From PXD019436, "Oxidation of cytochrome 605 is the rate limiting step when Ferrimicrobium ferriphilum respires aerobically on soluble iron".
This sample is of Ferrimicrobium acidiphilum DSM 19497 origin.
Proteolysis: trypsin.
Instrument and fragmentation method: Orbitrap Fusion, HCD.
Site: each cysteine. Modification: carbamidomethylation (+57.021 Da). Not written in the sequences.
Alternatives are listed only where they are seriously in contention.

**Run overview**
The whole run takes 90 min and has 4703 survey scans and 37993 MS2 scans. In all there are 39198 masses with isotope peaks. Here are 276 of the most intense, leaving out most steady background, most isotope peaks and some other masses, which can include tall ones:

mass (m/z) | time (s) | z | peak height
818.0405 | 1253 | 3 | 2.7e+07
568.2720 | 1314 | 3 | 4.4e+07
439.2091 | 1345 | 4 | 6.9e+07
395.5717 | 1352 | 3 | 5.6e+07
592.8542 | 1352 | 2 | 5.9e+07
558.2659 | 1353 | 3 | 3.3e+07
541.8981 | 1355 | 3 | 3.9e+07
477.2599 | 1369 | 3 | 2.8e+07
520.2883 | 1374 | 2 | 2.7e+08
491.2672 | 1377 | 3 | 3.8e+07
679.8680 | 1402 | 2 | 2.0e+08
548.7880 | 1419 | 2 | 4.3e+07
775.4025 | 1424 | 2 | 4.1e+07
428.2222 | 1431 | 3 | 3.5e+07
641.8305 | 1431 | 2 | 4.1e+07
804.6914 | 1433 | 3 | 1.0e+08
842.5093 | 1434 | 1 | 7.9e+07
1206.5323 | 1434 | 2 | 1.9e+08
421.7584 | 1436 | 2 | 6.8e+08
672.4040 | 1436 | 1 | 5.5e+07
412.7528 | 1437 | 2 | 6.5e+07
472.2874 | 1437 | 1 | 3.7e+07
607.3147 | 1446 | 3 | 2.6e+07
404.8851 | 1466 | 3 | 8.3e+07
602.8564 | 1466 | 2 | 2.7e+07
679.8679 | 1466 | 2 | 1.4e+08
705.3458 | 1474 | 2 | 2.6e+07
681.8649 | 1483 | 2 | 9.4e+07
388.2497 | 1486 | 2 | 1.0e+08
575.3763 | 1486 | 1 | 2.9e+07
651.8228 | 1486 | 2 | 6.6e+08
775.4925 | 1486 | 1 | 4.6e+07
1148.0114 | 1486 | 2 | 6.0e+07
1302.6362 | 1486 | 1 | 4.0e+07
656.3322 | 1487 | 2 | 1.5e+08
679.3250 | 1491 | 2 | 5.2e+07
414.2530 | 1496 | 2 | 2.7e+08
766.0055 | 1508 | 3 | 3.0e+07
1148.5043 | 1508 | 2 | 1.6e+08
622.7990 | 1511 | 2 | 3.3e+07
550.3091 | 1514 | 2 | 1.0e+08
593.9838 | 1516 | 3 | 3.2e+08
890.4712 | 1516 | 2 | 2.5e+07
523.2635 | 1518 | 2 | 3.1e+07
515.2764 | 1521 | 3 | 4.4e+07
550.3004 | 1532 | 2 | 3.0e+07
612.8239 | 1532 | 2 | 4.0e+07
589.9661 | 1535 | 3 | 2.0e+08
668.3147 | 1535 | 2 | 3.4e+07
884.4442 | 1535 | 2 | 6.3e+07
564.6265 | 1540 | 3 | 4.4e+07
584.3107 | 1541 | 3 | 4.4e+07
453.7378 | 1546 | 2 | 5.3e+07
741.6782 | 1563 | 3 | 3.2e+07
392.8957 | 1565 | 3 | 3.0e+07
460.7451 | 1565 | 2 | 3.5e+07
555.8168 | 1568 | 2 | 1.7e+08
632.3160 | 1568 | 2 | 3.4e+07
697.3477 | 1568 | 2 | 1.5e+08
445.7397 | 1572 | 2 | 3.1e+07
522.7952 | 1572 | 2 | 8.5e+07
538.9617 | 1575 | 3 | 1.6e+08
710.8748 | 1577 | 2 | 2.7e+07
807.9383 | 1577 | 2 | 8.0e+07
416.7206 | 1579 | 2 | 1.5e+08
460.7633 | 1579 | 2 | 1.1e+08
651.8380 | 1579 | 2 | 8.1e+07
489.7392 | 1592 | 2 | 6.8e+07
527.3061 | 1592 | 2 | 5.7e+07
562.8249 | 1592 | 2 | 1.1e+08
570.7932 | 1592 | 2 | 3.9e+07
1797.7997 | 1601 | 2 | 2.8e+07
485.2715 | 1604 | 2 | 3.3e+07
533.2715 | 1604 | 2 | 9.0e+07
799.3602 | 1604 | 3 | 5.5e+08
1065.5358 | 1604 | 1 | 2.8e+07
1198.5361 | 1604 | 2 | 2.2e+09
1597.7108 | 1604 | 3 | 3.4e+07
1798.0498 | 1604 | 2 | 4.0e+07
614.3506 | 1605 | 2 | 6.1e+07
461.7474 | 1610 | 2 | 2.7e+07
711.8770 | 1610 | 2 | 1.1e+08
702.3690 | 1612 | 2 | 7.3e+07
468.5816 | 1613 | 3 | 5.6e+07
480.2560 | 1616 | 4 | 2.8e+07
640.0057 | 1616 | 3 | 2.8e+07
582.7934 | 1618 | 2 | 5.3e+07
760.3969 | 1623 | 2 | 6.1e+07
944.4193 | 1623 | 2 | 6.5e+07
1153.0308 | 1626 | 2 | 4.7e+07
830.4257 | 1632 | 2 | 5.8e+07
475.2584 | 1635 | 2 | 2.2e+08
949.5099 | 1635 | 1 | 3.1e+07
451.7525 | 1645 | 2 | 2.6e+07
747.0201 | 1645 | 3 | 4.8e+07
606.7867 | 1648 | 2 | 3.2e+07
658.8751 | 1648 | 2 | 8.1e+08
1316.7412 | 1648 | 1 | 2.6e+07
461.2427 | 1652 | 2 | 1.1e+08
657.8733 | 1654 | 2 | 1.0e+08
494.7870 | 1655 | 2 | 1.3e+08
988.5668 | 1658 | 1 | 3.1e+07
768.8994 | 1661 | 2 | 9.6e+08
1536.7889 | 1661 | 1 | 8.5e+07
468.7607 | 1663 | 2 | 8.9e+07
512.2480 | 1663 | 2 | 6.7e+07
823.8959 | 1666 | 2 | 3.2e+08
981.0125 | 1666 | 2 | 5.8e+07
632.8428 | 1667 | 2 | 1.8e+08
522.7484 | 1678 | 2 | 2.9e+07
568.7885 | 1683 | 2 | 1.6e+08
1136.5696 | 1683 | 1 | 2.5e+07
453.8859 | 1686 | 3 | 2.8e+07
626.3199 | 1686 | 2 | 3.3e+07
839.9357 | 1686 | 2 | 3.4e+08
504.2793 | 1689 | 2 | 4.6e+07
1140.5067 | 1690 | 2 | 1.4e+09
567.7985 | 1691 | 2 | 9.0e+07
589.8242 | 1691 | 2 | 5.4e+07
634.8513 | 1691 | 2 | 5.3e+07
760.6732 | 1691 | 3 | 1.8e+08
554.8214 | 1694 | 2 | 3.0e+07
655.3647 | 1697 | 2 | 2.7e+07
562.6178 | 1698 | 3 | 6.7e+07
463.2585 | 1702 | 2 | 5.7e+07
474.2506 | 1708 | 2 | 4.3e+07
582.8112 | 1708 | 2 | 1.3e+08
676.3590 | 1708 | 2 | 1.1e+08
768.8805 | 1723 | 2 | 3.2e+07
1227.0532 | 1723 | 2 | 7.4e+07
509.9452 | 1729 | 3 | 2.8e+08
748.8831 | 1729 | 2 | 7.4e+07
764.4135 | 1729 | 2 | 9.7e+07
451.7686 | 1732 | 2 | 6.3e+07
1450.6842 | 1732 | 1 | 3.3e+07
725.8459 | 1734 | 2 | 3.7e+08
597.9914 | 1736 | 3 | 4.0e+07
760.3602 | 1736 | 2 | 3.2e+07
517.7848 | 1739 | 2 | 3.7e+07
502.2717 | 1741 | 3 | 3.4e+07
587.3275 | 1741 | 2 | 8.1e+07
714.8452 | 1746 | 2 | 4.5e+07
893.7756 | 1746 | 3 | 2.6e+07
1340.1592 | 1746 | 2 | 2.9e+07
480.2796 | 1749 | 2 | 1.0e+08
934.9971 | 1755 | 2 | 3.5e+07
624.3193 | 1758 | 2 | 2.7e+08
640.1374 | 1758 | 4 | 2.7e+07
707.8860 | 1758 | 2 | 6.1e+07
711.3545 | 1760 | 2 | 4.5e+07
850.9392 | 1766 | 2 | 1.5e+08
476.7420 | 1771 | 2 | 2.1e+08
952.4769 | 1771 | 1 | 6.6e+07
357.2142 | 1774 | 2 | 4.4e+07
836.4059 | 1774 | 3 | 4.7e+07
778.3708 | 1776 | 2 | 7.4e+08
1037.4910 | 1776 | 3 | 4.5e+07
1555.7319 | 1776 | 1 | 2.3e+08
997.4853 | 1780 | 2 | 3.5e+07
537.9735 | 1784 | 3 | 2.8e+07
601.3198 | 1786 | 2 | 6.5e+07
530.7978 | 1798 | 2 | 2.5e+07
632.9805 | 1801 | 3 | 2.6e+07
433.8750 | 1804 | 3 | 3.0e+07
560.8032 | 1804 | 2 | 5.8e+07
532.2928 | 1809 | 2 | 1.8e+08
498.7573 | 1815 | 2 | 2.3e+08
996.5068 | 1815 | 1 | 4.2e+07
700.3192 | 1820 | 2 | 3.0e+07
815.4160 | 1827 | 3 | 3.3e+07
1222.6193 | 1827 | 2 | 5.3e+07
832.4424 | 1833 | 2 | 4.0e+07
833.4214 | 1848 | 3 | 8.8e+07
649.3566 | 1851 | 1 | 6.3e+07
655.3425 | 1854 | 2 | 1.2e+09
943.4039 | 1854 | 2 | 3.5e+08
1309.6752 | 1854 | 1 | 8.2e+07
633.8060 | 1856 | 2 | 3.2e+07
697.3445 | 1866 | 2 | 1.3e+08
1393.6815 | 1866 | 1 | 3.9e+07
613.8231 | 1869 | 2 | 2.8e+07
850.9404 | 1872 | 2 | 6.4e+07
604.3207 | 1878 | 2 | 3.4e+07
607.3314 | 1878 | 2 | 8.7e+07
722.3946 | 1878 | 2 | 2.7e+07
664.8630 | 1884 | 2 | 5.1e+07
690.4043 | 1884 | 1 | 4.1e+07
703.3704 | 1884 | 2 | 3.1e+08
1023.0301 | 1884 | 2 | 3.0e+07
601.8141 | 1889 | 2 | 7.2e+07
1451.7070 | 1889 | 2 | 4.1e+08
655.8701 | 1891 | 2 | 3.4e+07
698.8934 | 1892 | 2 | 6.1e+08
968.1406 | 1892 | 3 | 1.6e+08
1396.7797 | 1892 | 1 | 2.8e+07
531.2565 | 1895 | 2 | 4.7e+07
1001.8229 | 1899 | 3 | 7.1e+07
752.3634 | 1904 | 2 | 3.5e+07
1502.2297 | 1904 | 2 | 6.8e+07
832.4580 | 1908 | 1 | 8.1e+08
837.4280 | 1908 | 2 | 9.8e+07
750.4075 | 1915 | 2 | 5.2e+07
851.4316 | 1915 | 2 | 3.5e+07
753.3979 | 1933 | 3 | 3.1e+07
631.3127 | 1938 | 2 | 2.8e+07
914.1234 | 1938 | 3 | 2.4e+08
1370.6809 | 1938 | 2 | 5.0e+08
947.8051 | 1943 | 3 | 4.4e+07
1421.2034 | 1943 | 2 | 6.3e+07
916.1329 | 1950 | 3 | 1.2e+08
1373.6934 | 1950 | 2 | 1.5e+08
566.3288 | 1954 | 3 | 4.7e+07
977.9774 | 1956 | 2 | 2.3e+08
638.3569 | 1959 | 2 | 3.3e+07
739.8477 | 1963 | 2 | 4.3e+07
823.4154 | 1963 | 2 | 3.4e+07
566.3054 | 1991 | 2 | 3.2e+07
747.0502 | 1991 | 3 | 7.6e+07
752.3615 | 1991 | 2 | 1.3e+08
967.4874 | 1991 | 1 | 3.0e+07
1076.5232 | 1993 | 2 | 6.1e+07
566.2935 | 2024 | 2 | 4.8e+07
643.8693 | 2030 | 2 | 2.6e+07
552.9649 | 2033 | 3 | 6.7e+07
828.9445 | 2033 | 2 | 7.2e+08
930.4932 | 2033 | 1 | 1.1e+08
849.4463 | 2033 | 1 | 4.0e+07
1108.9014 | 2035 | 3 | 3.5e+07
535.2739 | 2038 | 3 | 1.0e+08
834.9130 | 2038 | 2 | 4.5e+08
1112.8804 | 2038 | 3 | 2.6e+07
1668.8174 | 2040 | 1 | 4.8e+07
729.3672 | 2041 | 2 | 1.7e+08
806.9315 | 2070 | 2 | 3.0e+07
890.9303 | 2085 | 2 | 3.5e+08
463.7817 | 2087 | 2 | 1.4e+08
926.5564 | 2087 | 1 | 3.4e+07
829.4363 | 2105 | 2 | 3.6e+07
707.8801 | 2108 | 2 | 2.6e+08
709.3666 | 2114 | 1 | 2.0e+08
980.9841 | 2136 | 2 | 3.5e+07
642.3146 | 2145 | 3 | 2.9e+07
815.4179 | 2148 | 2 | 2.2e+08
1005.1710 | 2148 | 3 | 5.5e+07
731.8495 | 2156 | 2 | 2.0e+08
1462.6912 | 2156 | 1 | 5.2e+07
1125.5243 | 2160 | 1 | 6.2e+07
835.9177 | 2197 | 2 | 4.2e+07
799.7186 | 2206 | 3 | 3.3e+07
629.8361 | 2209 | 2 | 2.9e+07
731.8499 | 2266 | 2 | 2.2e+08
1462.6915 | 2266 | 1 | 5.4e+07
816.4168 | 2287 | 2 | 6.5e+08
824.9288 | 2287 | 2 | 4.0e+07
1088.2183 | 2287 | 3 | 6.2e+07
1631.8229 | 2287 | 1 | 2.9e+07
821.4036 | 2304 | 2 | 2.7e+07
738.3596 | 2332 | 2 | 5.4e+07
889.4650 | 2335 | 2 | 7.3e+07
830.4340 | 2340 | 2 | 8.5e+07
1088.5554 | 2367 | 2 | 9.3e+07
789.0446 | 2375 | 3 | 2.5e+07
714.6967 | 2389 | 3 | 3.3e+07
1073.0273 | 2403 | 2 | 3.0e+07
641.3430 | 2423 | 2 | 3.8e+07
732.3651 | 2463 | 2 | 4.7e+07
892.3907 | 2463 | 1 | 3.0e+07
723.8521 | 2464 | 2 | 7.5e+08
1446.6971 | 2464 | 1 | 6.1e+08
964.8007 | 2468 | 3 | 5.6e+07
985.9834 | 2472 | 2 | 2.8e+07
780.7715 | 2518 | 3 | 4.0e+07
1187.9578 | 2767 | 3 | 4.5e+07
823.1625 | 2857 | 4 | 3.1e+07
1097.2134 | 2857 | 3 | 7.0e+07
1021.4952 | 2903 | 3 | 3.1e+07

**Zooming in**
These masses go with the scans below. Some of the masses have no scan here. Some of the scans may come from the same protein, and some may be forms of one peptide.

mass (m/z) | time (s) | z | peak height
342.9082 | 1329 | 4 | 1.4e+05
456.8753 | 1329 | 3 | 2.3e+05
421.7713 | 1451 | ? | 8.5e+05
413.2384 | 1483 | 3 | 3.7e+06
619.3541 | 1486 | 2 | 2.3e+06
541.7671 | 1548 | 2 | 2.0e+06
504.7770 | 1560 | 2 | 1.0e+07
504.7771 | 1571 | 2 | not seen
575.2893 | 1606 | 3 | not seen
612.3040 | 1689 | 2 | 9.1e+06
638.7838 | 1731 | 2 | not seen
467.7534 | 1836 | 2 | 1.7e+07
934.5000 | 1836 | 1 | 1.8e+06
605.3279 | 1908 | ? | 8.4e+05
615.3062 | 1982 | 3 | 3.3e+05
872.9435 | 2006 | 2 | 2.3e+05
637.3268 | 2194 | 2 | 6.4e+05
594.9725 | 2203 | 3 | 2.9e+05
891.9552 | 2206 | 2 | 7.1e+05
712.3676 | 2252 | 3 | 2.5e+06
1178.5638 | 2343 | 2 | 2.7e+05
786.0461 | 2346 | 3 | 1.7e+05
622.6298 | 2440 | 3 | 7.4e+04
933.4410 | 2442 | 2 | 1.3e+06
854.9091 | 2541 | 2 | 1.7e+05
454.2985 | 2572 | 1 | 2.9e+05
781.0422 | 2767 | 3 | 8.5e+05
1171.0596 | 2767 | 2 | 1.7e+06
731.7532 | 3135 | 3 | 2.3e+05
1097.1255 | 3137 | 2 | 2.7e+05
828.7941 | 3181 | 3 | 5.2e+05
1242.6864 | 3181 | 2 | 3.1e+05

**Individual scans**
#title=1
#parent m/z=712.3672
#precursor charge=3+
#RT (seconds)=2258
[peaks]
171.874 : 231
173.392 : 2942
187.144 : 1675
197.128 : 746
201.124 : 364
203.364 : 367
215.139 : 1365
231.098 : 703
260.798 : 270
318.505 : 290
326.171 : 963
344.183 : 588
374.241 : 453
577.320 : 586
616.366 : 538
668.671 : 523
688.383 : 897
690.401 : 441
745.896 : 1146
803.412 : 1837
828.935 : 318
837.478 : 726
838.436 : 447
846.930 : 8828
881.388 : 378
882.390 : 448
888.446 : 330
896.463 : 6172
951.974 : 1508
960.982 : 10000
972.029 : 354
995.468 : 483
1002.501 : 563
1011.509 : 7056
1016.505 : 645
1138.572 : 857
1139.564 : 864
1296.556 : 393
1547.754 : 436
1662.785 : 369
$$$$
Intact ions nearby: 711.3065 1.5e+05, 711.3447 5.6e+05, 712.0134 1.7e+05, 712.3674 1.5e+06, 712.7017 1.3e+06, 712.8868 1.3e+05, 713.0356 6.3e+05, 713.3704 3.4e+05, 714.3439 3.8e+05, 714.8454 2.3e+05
Assigned peaks:
m/z 187.144: a2
m/z 197.128: b2-H2O
m/z 215.139: b2
m/z 231.098: internal-TE
m/z 326.171: b3-H2O
m/z 344.183: b3
m/z 374.241: y3
m/z 616.366: y5
m/z 688.383: y11(2+)
m/z 745.896: y12(2+)
m/z 803.412: y13(2+)
m/z 846.930: y14(2+)
m/z 896.463: y15(2+)
m/z 951.974: y16-H2O(2+)
m/z 960.982: y16(2+)
m/z 1002.501: y17-H2O(2+)
m/z 1011.509: y17(2+)
Top candidate: ITEVSDDEFDRVIEINLK
How sure: 0.99

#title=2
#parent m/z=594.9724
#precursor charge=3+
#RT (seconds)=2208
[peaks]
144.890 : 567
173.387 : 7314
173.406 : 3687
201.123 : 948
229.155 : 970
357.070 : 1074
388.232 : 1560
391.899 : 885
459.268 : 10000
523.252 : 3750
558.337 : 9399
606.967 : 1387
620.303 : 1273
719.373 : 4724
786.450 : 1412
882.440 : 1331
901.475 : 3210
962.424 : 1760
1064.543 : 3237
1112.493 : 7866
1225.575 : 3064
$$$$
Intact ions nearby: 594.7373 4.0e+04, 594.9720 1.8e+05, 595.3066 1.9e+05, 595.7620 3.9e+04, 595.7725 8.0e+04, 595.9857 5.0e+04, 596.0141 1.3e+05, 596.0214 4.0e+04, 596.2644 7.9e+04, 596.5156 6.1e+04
Assigned peaks:
m/z 388.232: y3
m/z 459.268: y4
m/z 523.252: b5
m/z 558.337: y5
m/z 620.303: b6
m/z 719.373: b7
m/z 786.450: y7
m/z 882.440: b8
m/z 901.475: y8
m/z 1064.543: y9
m/z 1112.493: b10
m/z 1225.575: b11
Top candidate: VPDPNPVYDDLVANVR
How sure: 0.95

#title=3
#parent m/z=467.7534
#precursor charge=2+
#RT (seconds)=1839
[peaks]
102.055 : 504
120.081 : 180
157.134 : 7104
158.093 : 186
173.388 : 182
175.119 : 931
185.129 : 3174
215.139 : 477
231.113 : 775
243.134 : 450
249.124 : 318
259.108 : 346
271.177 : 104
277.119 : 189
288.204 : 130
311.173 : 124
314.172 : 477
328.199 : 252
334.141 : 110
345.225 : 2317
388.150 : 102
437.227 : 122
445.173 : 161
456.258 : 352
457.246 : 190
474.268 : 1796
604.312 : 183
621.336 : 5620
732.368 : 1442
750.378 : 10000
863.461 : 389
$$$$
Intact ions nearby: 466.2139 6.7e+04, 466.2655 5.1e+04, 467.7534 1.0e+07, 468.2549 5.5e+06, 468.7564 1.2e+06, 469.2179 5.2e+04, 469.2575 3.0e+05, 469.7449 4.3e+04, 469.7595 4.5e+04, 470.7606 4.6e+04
Assigned peaks:
m/z 102.055: Imm-E
m/z 120.081: Imm-F
m/z 157.134: a2
m/z 158.093: y1-NH3
m/z 175.119: y1
m/z 185.129: b2
m/z 215.139: internal-LE-CO
m/z 243.134: internal-LE
m/z 249.124: internal-EF-CO
m/z 259.108: internal-EF-H2O
m/z 271.177: y2-NH3
m/z 277.119: internal-EF
m/z 288.204: y2
m/z 311.173: y5(2+)
m/z 314.172: b3
m/z 328.199: y3-NH3
m/z 334.141: internal-FEG
m/z 345.225: y3
m/z 456.258: y4-H2O
m/z 457.246: y4-NH3
m/z 474.268: y4
m/z 604.312: y5-NH3
m/z 621.336: y5
m/z 732.368: y6-H2O
m/z 750.378: y6
m/z 863.461: y7
Top candidate: ALEFEGLR
How sure: 0.99

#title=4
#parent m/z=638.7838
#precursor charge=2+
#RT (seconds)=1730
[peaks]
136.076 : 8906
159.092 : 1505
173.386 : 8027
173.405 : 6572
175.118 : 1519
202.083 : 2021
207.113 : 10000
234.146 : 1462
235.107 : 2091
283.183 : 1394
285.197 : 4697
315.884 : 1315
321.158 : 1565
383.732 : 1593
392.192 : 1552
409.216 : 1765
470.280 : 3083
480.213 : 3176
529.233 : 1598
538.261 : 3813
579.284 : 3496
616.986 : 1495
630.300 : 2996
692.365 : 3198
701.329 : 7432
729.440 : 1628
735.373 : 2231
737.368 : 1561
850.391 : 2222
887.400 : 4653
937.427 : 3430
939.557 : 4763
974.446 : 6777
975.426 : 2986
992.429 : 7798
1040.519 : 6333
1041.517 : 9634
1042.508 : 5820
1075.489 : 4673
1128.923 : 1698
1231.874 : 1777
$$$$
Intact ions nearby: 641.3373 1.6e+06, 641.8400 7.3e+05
Assigned peaks:
m/z 136.076: Imm-Y
m/z 159.092: Imm-W
m/z 175.118: y1
m/z 202.083: b2
m/z 321.158: y2-NH3
m/z 392.192: y3-NH3
m/z 409.216: y3
m/z 529.233: y8-H2O(2+)
m/z 538.261: y4
m/z 701.329: y5
m/z 887.400: y6
m/z 974.446: y7
m/z 1075.489: y8
Top candidate: SNTSWYEAYR
How sure: 0.99

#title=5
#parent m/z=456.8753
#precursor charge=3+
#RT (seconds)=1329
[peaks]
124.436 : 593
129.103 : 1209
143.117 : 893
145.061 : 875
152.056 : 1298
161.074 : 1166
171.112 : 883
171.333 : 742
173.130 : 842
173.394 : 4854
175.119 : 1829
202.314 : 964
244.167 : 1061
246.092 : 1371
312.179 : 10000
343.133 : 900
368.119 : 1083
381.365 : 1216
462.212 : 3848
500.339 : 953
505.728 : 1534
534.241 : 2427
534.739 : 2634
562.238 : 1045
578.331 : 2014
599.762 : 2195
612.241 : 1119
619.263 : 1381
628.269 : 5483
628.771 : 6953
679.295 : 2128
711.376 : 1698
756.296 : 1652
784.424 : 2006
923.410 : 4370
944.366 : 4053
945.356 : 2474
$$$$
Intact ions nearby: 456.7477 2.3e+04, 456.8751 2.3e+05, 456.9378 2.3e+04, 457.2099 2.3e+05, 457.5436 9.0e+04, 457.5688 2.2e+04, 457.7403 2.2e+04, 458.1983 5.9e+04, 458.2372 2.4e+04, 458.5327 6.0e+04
Assigned peaks:
m/z 143.117: a2
m/z 145.061: internal-GS
m/z 171.112: b2
m/z 175.119: y1
m/z 246.092: internal-GMG
m/z 312.179: y2
m/z 368.119: internal-HDD
m/z 462.212: y7(2+)
m/z 505.728: y8(2+)
m/z 534.241: y9(2+)
m/z 534.739: y9(2+) iso1
m/z 599.762: y10(2+)
m/z 612.241: internal-PFHDD
m/z 619.263: y11-H2O(2+)
m/z 628.269: y11(2+)
m/z 628.771: y11(2+) iso1
m/z 679.295: y5
m/z 923.410: y7
Top candidate: IGMGSPFHDDHR
How sure: 0.99

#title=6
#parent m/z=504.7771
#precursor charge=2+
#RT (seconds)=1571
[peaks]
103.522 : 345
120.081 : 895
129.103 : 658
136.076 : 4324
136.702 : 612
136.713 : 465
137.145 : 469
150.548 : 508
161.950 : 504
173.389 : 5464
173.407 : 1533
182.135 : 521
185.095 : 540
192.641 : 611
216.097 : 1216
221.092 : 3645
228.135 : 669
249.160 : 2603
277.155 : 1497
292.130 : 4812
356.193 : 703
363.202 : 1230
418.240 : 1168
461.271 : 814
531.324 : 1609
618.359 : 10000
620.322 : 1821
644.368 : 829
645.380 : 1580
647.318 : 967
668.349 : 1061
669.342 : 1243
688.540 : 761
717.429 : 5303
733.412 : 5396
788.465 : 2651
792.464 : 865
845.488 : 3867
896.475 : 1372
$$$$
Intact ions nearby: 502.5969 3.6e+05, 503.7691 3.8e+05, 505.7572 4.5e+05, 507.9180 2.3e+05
Assigned peaks:
m/z 136.076: Imm-Y
m/z 221.092: b2
m/z 228.135: internal-GAV
m/z 292.130: b3
m/z 418.240: y4
m/z 531.324: y5
m/z 618.359: y6
m/z 717.429: y7
m/z 788.465: y8
m/z 845.488: y9
Top candidate: YGAVSLSGVR
How sure: 0.99

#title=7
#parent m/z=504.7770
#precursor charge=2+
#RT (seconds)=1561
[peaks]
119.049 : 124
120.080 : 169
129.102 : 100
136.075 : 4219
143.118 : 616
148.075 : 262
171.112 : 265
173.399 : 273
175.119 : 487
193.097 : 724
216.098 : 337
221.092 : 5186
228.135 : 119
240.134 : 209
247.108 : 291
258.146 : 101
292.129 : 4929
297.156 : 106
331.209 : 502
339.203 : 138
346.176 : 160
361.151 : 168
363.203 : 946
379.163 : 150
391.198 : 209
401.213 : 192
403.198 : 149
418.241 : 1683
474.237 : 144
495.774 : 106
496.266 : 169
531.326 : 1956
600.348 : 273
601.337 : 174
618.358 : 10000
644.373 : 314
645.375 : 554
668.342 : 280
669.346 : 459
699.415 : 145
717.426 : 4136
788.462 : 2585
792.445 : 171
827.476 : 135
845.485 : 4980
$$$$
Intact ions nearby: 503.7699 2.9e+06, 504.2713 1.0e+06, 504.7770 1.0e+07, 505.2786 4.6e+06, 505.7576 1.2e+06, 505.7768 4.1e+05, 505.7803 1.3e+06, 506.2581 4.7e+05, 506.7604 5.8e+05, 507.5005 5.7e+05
The same precursor as scan 6 and at about the same time. Recurring here: that scan's b2, b3, y4, y5, y6, y7, y8 and y9.
Assigned peaks:
m/z 136.075: Imm-Y
m/z 143.118: internal-AV-CO
m/z 171.112: internal-AV
m/z 175.119: y1
m/z 193.097: a2
m/z 221.092: b2
m/z 228.135: internal-GAV
m/z 240.134: internal-AVS-H2O
m/z 258.146: internal-AVS
m/z 292.129: b3
m/z 331.209: y3
m/z 363.203: a4
m/z 391.198: b4
m/z 401.213: y4-NH3
m/z 418.241: y4
m/z 495.774: p-H2O(2+)
m/z 496.266: p-NH3(2+)
m/z 531.326: y5
m/z 600.348: y6-H2O
m/z 601.337: y6-NH3
m/z 618.358: y6
m/z 699.415: y7-H2O
m/z 717.426: y7
m/z 788.462: y8
m/z 827.476: y9-H2O
m/z 845.485: y9
Top candidate: YGAVSLSGVR
How sure: 0.99

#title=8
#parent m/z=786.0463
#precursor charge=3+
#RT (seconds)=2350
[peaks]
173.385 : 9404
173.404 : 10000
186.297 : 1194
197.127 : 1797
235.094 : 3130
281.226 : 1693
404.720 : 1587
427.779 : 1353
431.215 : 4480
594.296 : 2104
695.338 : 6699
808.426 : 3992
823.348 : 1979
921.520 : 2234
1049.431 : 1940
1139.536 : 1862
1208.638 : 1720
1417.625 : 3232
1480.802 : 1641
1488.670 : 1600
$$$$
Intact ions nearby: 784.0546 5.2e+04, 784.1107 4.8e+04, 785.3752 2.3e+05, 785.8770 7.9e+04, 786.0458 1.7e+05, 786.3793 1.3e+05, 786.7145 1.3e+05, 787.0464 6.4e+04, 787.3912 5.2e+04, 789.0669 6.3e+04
Assigned peaks:
m/z 197.127: b2-H2O
m/z 404.720: y7(2+)
m/z 594.296: y5
m/z 695.338: y6
m/z 808.426: y7
m/z 921.520: y8
m/z 1049.431: b9
m/z 1208.638: y11
m/z 1417.625: b13-H2O
Top candidate: ITDVDDFDQVDATLLTAM[+15.9949]QTK
How sure: 0.90

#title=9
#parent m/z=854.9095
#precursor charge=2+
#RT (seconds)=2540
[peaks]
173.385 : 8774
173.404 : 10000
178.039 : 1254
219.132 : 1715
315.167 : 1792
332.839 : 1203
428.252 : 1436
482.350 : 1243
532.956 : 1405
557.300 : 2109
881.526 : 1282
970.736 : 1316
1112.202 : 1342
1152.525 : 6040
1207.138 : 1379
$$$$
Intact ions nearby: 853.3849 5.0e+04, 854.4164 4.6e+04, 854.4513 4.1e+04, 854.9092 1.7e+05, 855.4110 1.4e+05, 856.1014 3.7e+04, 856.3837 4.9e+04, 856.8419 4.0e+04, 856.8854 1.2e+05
Assigned peaks:
m/z 219.132: y2
m/z 315.167: b3
m/z 428.252: b4
m/z 557.300: b5
m/z 1152.525: y11
Top candidate: VTNIEPGMVGDTEFSL
How sure: 0.90

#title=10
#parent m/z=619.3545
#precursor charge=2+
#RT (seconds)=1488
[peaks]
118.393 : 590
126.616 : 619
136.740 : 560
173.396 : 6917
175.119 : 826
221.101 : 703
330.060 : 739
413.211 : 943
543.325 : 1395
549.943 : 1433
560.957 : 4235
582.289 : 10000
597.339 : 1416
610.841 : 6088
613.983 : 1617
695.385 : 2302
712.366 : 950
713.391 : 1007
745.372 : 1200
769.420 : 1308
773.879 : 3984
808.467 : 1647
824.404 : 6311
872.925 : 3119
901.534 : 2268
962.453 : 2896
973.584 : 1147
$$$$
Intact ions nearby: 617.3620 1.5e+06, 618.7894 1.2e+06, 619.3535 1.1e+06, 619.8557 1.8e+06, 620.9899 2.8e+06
Assigned peaks:
m/z 175.119: y1
m/z 413.211: y4-NH3
m/z 543.325: y5
m/z 610.841: p-NH3(2+)
m/z 695.385: b6
m/z 769.420: y7
m/z 808.467: b7
Top candidate: RAQLPELPSAR
How sure: 0.90

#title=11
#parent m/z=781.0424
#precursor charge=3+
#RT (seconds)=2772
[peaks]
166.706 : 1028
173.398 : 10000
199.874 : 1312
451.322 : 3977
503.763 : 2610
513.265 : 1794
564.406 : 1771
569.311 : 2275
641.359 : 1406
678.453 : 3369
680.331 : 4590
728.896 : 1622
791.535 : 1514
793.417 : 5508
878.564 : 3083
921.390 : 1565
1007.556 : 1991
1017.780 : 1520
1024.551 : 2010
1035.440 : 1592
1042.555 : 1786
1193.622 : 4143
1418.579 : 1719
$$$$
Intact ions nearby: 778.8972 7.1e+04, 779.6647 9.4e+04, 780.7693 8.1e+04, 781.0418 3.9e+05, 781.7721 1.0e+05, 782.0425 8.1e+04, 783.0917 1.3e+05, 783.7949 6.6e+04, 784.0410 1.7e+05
Compared with scan 8, this peptide measures about 15.01 Da lighter. Shifted by that mass: that scan's y6 to 680.331, y7 to 793.417, y11 to 1193.622.
Assigned peaks:
m/z 680.331: y6
m/z 793.417: y7
m/z 921.390: b8
m/z 1007.556: y9
m/z 1193.622: y11
Top candidate: ITDVDDFDQVDATLLTAMQ[+0.9840]TK
How sure: 0.80

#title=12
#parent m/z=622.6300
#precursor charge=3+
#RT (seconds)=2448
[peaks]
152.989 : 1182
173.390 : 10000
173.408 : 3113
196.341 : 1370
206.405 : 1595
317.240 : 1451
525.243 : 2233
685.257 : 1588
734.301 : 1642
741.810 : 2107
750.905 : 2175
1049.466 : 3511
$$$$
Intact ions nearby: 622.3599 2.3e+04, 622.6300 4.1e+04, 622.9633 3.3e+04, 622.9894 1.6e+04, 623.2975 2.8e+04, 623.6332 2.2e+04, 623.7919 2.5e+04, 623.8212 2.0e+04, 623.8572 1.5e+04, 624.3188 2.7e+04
Assigned peaks:
m/z 525.243: y8(2+)
m/z 734.301: y5
m/z 1049.466: y8
Top candidate: SM[+15.9949]VAEVIAPFADEWER
How sure: 0.60

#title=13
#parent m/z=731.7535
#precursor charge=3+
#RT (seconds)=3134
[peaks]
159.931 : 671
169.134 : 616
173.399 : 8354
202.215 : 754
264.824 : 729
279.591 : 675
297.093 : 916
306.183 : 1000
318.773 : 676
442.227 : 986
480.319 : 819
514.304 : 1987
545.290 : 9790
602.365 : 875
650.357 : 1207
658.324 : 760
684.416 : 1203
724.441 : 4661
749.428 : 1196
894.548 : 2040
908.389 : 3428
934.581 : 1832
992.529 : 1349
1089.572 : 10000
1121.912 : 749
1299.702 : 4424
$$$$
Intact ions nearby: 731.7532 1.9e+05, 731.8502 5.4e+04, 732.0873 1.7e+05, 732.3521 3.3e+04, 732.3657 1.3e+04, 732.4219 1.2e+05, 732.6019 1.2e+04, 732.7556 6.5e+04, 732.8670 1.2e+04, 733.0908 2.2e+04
Assigned peaks:
m/z 480.319: b5
m/z 514.304: internal-PVLGF
m/z 545.290: y10(2+)
m/z 602.365: y5
m/z 650.357: y12(2+)
m/z 684.416: b7
m/z 749.428: y6
m/z 894.548: b9
m/z 992.529: y9
m/z 1089.572: y10
m/z 1299.702: y12
Top candidate: AVPVLGFPIPLPGDAFQVLSR
How sure: 0.90

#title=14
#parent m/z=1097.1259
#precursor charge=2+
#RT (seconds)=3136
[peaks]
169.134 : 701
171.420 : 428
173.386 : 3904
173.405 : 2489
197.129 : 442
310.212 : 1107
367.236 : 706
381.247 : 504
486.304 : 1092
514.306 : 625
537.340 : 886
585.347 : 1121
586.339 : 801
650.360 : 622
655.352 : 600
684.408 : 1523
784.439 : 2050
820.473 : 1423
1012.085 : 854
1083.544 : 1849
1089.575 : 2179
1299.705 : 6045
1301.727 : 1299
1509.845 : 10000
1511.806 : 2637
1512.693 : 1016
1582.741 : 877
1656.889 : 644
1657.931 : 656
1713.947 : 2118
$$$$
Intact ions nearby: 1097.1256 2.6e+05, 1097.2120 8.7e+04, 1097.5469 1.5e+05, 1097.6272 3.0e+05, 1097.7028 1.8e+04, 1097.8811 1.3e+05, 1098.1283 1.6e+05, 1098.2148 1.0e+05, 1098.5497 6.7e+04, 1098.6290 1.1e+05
Same neutral mass as scan 13, at another charge and at about the same time. Shared peaks include scan 13's b7, y10, y12 and y12(2+).
Assigned peaks:
m/z 169.134: internal-VP-CO
m/z 197.129: internal-VP
m/z 310.212: internal-PVL
m/z 367.236: b4
m/z 514.306: internal-PVLGF
m/z 537.340: b6
m/z 585.347: y5-NH3
m/z 650.360: y12(2+)
m/z 684.408: b7
m/z 820.473: y7
m/z 1012.085: y19(2+)
m/z 1089.575: y10
m/z 1299.705: y12
m/z 1509.845: y14
m/z 1656.889: y15
m/z 1713.947: y16
Top candidate: AVPVLGFPIPLPGDAFQVLSR
How sure: 0.90

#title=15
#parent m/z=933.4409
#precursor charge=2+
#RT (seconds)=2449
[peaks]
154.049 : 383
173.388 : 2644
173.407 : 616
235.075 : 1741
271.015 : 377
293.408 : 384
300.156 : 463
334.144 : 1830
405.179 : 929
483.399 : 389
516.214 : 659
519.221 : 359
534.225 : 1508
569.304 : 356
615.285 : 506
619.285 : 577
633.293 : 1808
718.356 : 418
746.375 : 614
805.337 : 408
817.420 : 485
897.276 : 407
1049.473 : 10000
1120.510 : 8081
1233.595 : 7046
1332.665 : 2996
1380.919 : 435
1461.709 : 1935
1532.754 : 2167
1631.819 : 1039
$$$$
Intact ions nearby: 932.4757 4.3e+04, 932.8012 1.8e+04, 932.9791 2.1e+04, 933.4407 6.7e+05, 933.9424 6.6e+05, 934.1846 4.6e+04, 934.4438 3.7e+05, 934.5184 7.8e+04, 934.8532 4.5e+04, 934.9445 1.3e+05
Assigned peaks:
m/z 235.075: b2
m/z 300.156: internal-VAE
m/z 334.144: b3
m/z 405.179: b4
m/z 516.214: b5-H2O
m/z 534.225: b5
m/z 615.285: b6-H2O
m/z 619.285: y4
m/z 633.293: b6
m/z 746.375: b7
m/z 817.420: b8
m/z 1049.473: y8
m/z 1120.510: y9
m/z 1233.595: y10
m/z 1332.665: y11
m/z 1461.709: y12
m/z 1532.754: y13
m/z 1631.819: y14
Top candidate: SM[+15.9949]VAEVIAPFADEWER
How sure: 0.99

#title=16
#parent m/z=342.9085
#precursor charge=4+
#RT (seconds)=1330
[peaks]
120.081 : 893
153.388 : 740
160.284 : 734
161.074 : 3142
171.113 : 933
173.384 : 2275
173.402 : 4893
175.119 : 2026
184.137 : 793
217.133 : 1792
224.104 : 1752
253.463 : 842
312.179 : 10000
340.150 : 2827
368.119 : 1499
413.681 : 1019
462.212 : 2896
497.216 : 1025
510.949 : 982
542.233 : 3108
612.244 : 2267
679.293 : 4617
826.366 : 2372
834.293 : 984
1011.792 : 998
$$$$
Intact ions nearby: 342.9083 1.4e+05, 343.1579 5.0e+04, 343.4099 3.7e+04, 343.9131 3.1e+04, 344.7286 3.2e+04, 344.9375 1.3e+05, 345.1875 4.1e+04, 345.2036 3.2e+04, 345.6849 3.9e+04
The same neutral mass as scan 5, at another charge and at about the same time. Recurring here: that scan's b2, y1, y2, y5 and y7(2+).
Assigned peaks:
m/z 120.081: Imm-F
m/z 171.113: b2
m/z 175.119: y1
m/z 312.179: y2
m/z 340.150: y5(2+)
m/z 368.119: internal-HDD
m/z 413.681: y6(2+)
m/z 462.212: y7(2+)
m/z 497.216: y8-NH3(2+)
m/z 542.233: y4
m/z 612.244: internal-PFHDD
m/z 679.293: y5
m/z 826.366: y6
Top candidate: IGMGSPFHDDHR
How sure: 0.99

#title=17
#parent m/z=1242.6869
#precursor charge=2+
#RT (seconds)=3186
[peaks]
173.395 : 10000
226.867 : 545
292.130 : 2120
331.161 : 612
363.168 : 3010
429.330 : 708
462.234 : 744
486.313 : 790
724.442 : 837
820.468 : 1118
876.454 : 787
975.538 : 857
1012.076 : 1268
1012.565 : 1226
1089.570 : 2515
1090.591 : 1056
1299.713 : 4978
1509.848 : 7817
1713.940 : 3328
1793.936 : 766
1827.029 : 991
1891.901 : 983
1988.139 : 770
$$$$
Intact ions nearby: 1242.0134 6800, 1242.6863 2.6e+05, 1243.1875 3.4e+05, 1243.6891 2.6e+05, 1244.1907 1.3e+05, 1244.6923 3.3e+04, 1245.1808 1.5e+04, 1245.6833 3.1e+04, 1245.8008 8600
Relative to scan 13, the neutral mass is about 291.12 Da heavier. Recurring here: scan 13's y10 and y12. Shifted by that mass: that scan's b7 to 975.538 (b9 here).
Assigned peaks:
m/z 292.130: b2
m/z 363.168: b3
m/z 462.234: b4
m/z 820.468: y7
m/z 975.538: b9
m/z 1012.076: y19(2+)
m/z 1089.570: y10
m/z 1299.713: y12
m/z 1509.848: y14
m/z 1713.940: y16
m/z 1827.029: y17
Top candidate: YQAVPVLGFPIPLPGDAFQVLSR
How sure: 0.90

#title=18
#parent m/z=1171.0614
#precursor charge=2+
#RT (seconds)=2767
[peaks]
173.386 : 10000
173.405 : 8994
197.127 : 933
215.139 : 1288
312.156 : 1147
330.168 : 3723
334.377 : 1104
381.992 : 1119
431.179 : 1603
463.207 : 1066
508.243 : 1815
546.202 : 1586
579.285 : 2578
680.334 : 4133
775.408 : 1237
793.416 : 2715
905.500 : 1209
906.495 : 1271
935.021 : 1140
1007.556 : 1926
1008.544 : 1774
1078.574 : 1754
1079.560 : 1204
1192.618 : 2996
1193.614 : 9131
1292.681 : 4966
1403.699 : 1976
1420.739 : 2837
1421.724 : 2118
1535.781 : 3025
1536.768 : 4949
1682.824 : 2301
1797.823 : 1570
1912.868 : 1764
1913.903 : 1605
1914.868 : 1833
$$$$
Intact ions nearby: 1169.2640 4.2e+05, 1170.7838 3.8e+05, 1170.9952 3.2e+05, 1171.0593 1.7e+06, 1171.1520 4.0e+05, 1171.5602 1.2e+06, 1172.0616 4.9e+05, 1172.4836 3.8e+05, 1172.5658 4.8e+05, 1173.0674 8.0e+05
Against scan 8, this peptide measures about 15.01 Da lighter. Moved by the same mass: that scan's y5 to 579.285, y6 to 680.334, y7 to 793.416, y8 to 906.495, y11 to 1193.614.
Assigned peaks:
m/z 197.127: b2-H2O
m/z 215.139: b2
m/z 312.156: b3-H2O
m/z 330.168: b3
m/z 431.179: internal-TDVD
m/z 508.243: y4
m/z 579.285: y5
m/z 680.334: y6
m/z 775.408: y7-H2O
m/z 793.416: y7
m/z 906.495: y8
m/z 1007.556: y9
m/z 1078.574: y10
m/z 1193.614: y11
m/z 1292.681: y12
m/z 1403.699: y13-NH3
m/z 1420.739: y13
m/z 1535.781: y14
m/z 1682.824: y15
m/z 1797.823: y16
m/z 1912.868: y17
Top candidate: ITDVDDFDQVDATLLTAMQ[+0.9840]TK
How sure: 0.95

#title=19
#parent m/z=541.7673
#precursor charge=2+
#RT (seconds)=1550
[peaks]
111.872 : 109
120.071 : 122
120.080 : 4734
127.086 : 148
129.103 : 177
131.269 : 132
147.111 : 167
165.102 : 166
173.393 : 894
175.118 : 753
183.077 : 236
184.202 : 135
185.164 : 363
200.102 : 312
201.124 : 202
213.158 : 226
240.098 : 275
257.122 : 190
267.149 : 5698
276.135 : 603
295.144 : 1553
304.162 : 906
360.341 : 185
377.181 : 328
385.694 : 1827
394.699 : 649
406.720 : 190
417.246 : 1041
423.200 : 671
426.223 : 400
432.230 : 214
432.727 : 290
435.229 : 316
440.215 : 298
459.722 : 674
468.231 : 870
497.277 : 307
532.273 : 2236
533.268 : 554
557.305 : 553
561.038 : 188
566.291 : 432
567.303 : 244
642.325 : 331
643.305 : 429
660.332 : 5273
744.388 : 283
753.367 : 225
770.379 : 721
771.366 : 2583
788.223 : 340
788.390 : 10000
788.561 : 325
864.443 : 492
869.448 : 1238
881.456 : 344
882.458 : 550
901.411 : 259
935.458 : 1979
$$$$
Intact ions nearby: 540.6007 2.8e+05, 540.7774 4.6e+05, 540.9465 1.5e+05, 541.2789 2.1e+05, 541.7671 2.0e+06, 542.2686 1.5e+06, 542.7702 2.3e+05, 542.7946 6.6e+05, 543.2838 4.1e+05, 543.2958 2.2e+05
Assigned peaks:
m/z 120.080: Imm-F
m/z 175.118: y1
m/z 257.122: internal-QQ
m/z 267.149: a2
m/z 276.135: internal-FQ
m/z 295.144: b2
m/z 304.162: y2
m/z 385.694: y6-H2O(2+)
m/z 394.699: y6(2+)
m/z 417.246: y3
m/z 423.200: b3
m/z 459.722: y7-NH3(2+)
m/z 468.231: y7(2+)
m/z 532.273: y4
m/z 642.325: y5-H2O
m/z 643.305: y5-NH3
m/z 660.332: y5
m/z 770.379: y6-H2O
m/z 771.366: y6-NH3
m/z 788.390: y6
m/z 935.458: y7
Top candidate: FFQQDIER
How sure: 0.99

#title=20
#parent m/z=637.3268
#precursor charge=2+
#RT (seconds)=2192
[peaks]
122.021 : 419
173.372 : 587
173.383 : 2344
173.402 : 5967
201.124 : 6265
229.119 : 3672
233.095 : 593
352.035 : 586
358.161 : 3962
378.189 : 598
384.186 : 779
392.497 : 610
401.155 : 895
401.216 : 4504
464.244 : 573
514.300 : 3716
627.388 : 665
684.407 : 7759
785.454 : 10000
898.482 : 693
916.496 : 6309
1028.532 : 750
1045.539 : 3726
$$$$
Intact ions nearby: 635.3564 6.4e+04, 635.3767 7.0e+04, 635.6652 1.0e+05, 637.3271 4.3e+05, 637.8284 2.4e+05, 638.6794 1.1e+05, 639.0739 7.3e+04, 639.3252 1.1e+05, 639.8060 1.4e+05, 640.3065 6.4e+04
Assigned peaks:
m/z 201.124: a2
m/z 229.119: b2
m/z 233.095: internal-MT
m/z 358.161: b3
m/z 384.186: y3-NH3
m/z 401.216: y3
m/z 514.300: y4
m/z 627.388: y5
m/z 684.407: y6
m/z 785.454: y7
m/z 898.482: y8-H2O
m/z 916.496: y8
m/z 1045.539: y9
Top candidate: DLEMTGLLPER
How sure: 0.99

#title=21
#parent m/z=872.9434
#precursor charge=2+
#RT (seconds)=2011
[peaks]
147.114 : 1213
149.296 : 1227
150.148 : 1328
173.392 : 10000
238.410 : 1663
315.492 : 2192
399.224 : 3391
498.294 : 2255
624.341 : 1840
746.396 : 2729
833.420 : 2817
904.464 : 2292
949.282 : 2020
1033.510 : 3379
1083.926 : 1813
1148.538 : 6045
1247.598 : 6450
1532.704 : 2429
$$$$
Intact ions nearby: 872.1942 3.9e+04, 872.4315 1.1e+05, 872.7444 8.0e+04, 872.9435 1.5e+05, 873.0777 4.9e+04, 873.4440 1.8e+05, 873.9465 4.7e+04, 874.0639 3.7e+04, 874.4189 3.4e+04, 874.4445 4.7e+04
Assigned peaks:
m/z 399.224: b4
m/z 498.294: b5
m/z 746.396: y6
m/z 833.420: y7
m/z 904.464: y8
m/z 1033.510: y9
m/z 1148.538: y10
m/z 1247.598: y11
m/z 1532.704: y14
Top candidate: VIDAVVDQ[+0.9840]ASPTLEMR
How sure: 0.99

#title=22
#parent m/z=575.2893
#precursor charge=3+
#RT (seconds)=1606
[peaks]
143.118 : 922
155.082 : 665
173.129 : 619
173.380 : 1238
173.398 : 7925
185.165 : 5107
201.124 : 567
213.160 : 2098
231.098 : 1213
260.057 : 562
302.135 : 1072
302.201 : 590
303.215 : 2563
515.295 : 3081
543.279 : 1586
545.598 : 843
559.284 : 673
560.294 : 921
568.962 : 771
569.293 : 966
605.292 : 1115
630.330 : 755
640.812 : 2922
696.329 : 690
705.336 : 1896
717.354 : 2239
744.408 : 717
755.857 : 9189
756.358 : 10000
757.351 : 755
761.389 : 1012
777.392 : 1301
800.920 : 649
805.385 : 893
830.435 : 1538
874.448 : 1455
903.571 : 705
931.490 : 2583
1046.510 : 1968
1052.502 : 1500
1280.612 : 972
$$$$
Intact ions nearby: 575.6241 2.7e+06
Assigned peaks:
m/z 173.129: internal-VT-CO
m/z 185.165: a2
m/z 201.124: internal-VT
m/z 213.160: b2
m/z 231.098: internal-TE
m/z 302.135: internal-TEA
m/z 303.215: y2
m/z 515.295: y4
m/z 605.292: y10(2+)
m/z 640.812: y11(2+)
m/z 696.329: y12-H2O(2+)
m/z 705.336: y12(2+)
m/z 717.354: y6
m/z 755.857: y13(2+)
m/z 756.358: y13(2+) iso1
m/z 805.385: y14(2+)
m/z 830.435: y7
m/z 931.490: y8
m/z 1046.510: y9
m/z 1280.612: y11
Top candidate: LVTEAYDTLSDPDKR with an M+1 precursor
How sure: 0.99

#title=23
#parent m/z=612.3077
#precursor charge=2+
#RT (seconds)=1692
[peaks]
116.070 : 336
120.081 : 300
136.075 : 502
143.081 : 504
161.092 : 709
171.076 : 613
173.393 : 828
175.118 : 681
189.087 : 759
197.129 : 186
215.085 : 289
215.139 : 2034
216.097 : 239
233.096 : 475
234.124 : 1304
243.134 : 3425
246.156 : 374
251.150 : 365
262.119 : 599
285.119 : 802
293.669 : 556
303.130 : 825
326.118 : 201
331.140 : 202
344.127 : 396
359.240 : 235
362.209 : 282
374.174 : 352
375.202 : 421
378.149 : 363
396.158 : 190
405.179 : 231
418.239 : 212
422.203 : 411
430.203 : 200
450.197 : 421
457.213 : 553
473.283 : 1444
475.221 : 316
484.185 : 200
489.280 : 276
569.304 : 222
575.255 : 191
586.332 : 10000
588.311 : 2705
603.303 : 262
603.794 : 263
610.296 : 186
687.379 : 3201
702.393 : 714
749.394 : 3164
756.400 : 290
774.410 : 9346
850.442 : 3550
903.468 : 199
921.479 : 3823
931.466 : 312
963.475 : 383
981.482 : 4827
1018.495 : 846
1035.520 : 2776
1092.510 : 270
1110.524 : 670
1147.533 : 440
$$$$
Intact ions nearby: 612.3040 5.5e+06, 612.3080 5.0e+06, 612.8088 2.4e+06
Assigned peaks:
m/z 136.075: Imm-Y
m/z 175.118: y1
m/z 215.085: internal-MT-H2O
m/z 215.139: a2
m/z 233.096: internal-MT
m/z 243.134: b2
m/z 293.669: y6(2+)
m/z 374.174: b3
m/z 375.202: y7(2+)
m/z 378.149: internal-MTY-H2O
m/z 396.158: internal-MTY
m/z 418.239: y4
m/z 457.213: b4-H2O
m/z 475.221: b4
m/z 489.280: y5
m/z 569.304: y6-NH3
m/z 586.332: y6
m/z 603.303: p-H2O(2+)
m/z 603.794: p-NH3(2+)
m/z 749.394: y7
m/z 850.442: y8
m/z 963.475: y9-H2O
m/z 981.482: y9
m/z 1092.510: y10-H2O
m/z 1110.524: y10
Top candidate: LEMTYPASVGR
How sure: 0.99

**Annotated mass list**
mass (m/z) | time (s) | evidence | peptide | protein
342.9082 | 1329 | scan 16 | IGMGSPFHDDHR | tkt1
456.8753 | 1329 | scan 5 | IGMGSPFHDDHR | tkt1
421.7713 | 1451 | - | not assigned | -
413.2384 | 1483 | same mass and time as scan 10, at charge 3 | RAQLPELPSAR | gatB
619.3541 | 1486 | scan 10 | RAQLPELPSAR | gatB
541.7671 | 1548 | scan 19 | FFQQDIER | MerR family regulatory protein (A0A0D8FXU3)
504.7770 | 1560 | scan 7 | YGAVSLSGVR | mviN
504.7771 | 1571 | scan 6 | YGAVSLSGVR | mviN
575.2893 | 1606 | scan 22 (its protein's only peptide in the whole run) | LVTEAYDTLSDPDKR with an M+1 precursor | dnaJ2 (rests on one peptide)
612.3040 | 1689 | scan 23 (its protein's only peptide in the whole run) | LEMTYPASVGR | Alkyl hydroperoxide reductase subunit C (A0A0D8FU90) (rests on one peptide)
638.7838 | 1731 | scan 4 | SNTSWYEAYR | fabG4
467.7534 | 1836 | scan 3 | ALEFEGLR | gatB
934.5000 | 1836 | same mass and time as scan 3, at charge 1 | ALEFEGLR | gatB
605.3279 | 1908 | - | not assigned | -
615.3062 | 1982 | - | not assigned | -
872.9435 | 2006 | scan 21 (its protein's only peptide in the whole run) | VIDAVVDQ[+0.9840]ASPTLEMR | ycgJ (rests on one peptide)
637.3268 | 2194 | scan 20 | DLEMTGLLPER | orn
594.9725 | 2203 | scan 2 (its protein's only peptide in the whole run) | VPDPNPVYDDLVANVR | folP2 (rests on one peptide)
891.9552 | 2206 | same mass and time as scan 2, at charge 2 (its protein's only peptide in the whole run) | VPDPNPVYDDLVANVR | folP2 (rests on one peptide)
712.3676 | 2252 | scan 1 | ITEVSDDEFDRVIEINLK | fabG4
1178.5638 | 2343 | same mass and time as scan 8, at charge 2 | ITDVDDFDQVDATLLTAM[+15.9949]QTK | tkt1
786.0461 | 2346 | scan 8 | ITDVDDFDQVDATLLTAM[+15.9949]QTK | tkt1
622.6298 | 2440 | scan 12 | SM[+15.9949]VAEVIAPFADEWER (uncertain) | gatB, if the peptide is right
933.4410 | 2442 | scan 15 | SM[+15.9949]VAEVIAPFADEWER | gatB
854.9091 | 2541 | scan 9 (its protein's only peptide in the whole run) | VTNIEPGMVGDTEFSL | ydfG (rests on one peptide)
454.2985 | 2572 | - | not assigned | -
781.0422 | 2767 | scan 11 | ITDVDDFDQVDATLLTAMQ[+0.9840]TK (uncertain) | tkt1, if the peptide is right
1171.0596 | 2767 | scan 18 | ITDVDDFDQVDATLLTAMQ[+0.9840]TK | tkt1
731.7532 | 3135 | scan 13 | AVPVLGFPIPLPGDAFQVLSR | Uncharacterized protein (A0A0D8FU33)
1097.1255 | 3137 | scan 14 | AVPVLGFPIPLPGDAFQVLSR | Uncharacterized protein (A0A0D8FU33)
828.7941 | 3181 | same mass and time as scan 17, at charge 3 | YQAVPVLGFPIPLPGDAFQVLSR | Uncharacterized protein (A0A0D8FU33)
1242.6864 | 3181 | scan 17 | YQAVPVLGFPIPLPGDAFQVLSR | Uncharacterized protein (A0A0D8FU33)

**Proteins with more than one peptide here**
- Scans 1 and 4: 2 peptides of 3-oxoacyl-[acyl-carrier-protein] reductase FabG (fabG4, A0A0D8FQT8). These scans cover residues 97-114 and 196-205 of its 256 residues.
- Scans 3, 10 and 15: 3 peptides of Aspartyl/glutamyl-tRNA(Asn/Gln) amidotransferase subunit B (gatB, A0A0D8FYL8). These scans cover residues 237-244, 303-313 and 427-442 of its 487 residues. Scan 12 may belong here too.
- Scans 5, 8, 16 and 18: 2 peptides of Transketolase (tkt1, A0A0D8FXP6). These scans cover residues 228-248 and 260-271 of its 661 residues. Scan 11 may belong here too.
- Scans 13, 14 and 17: 2 peptides of Uncharacterized protein (FEAC_14270, A0A0D8FU33). These scans cover residues 33-55 of its 290 residues.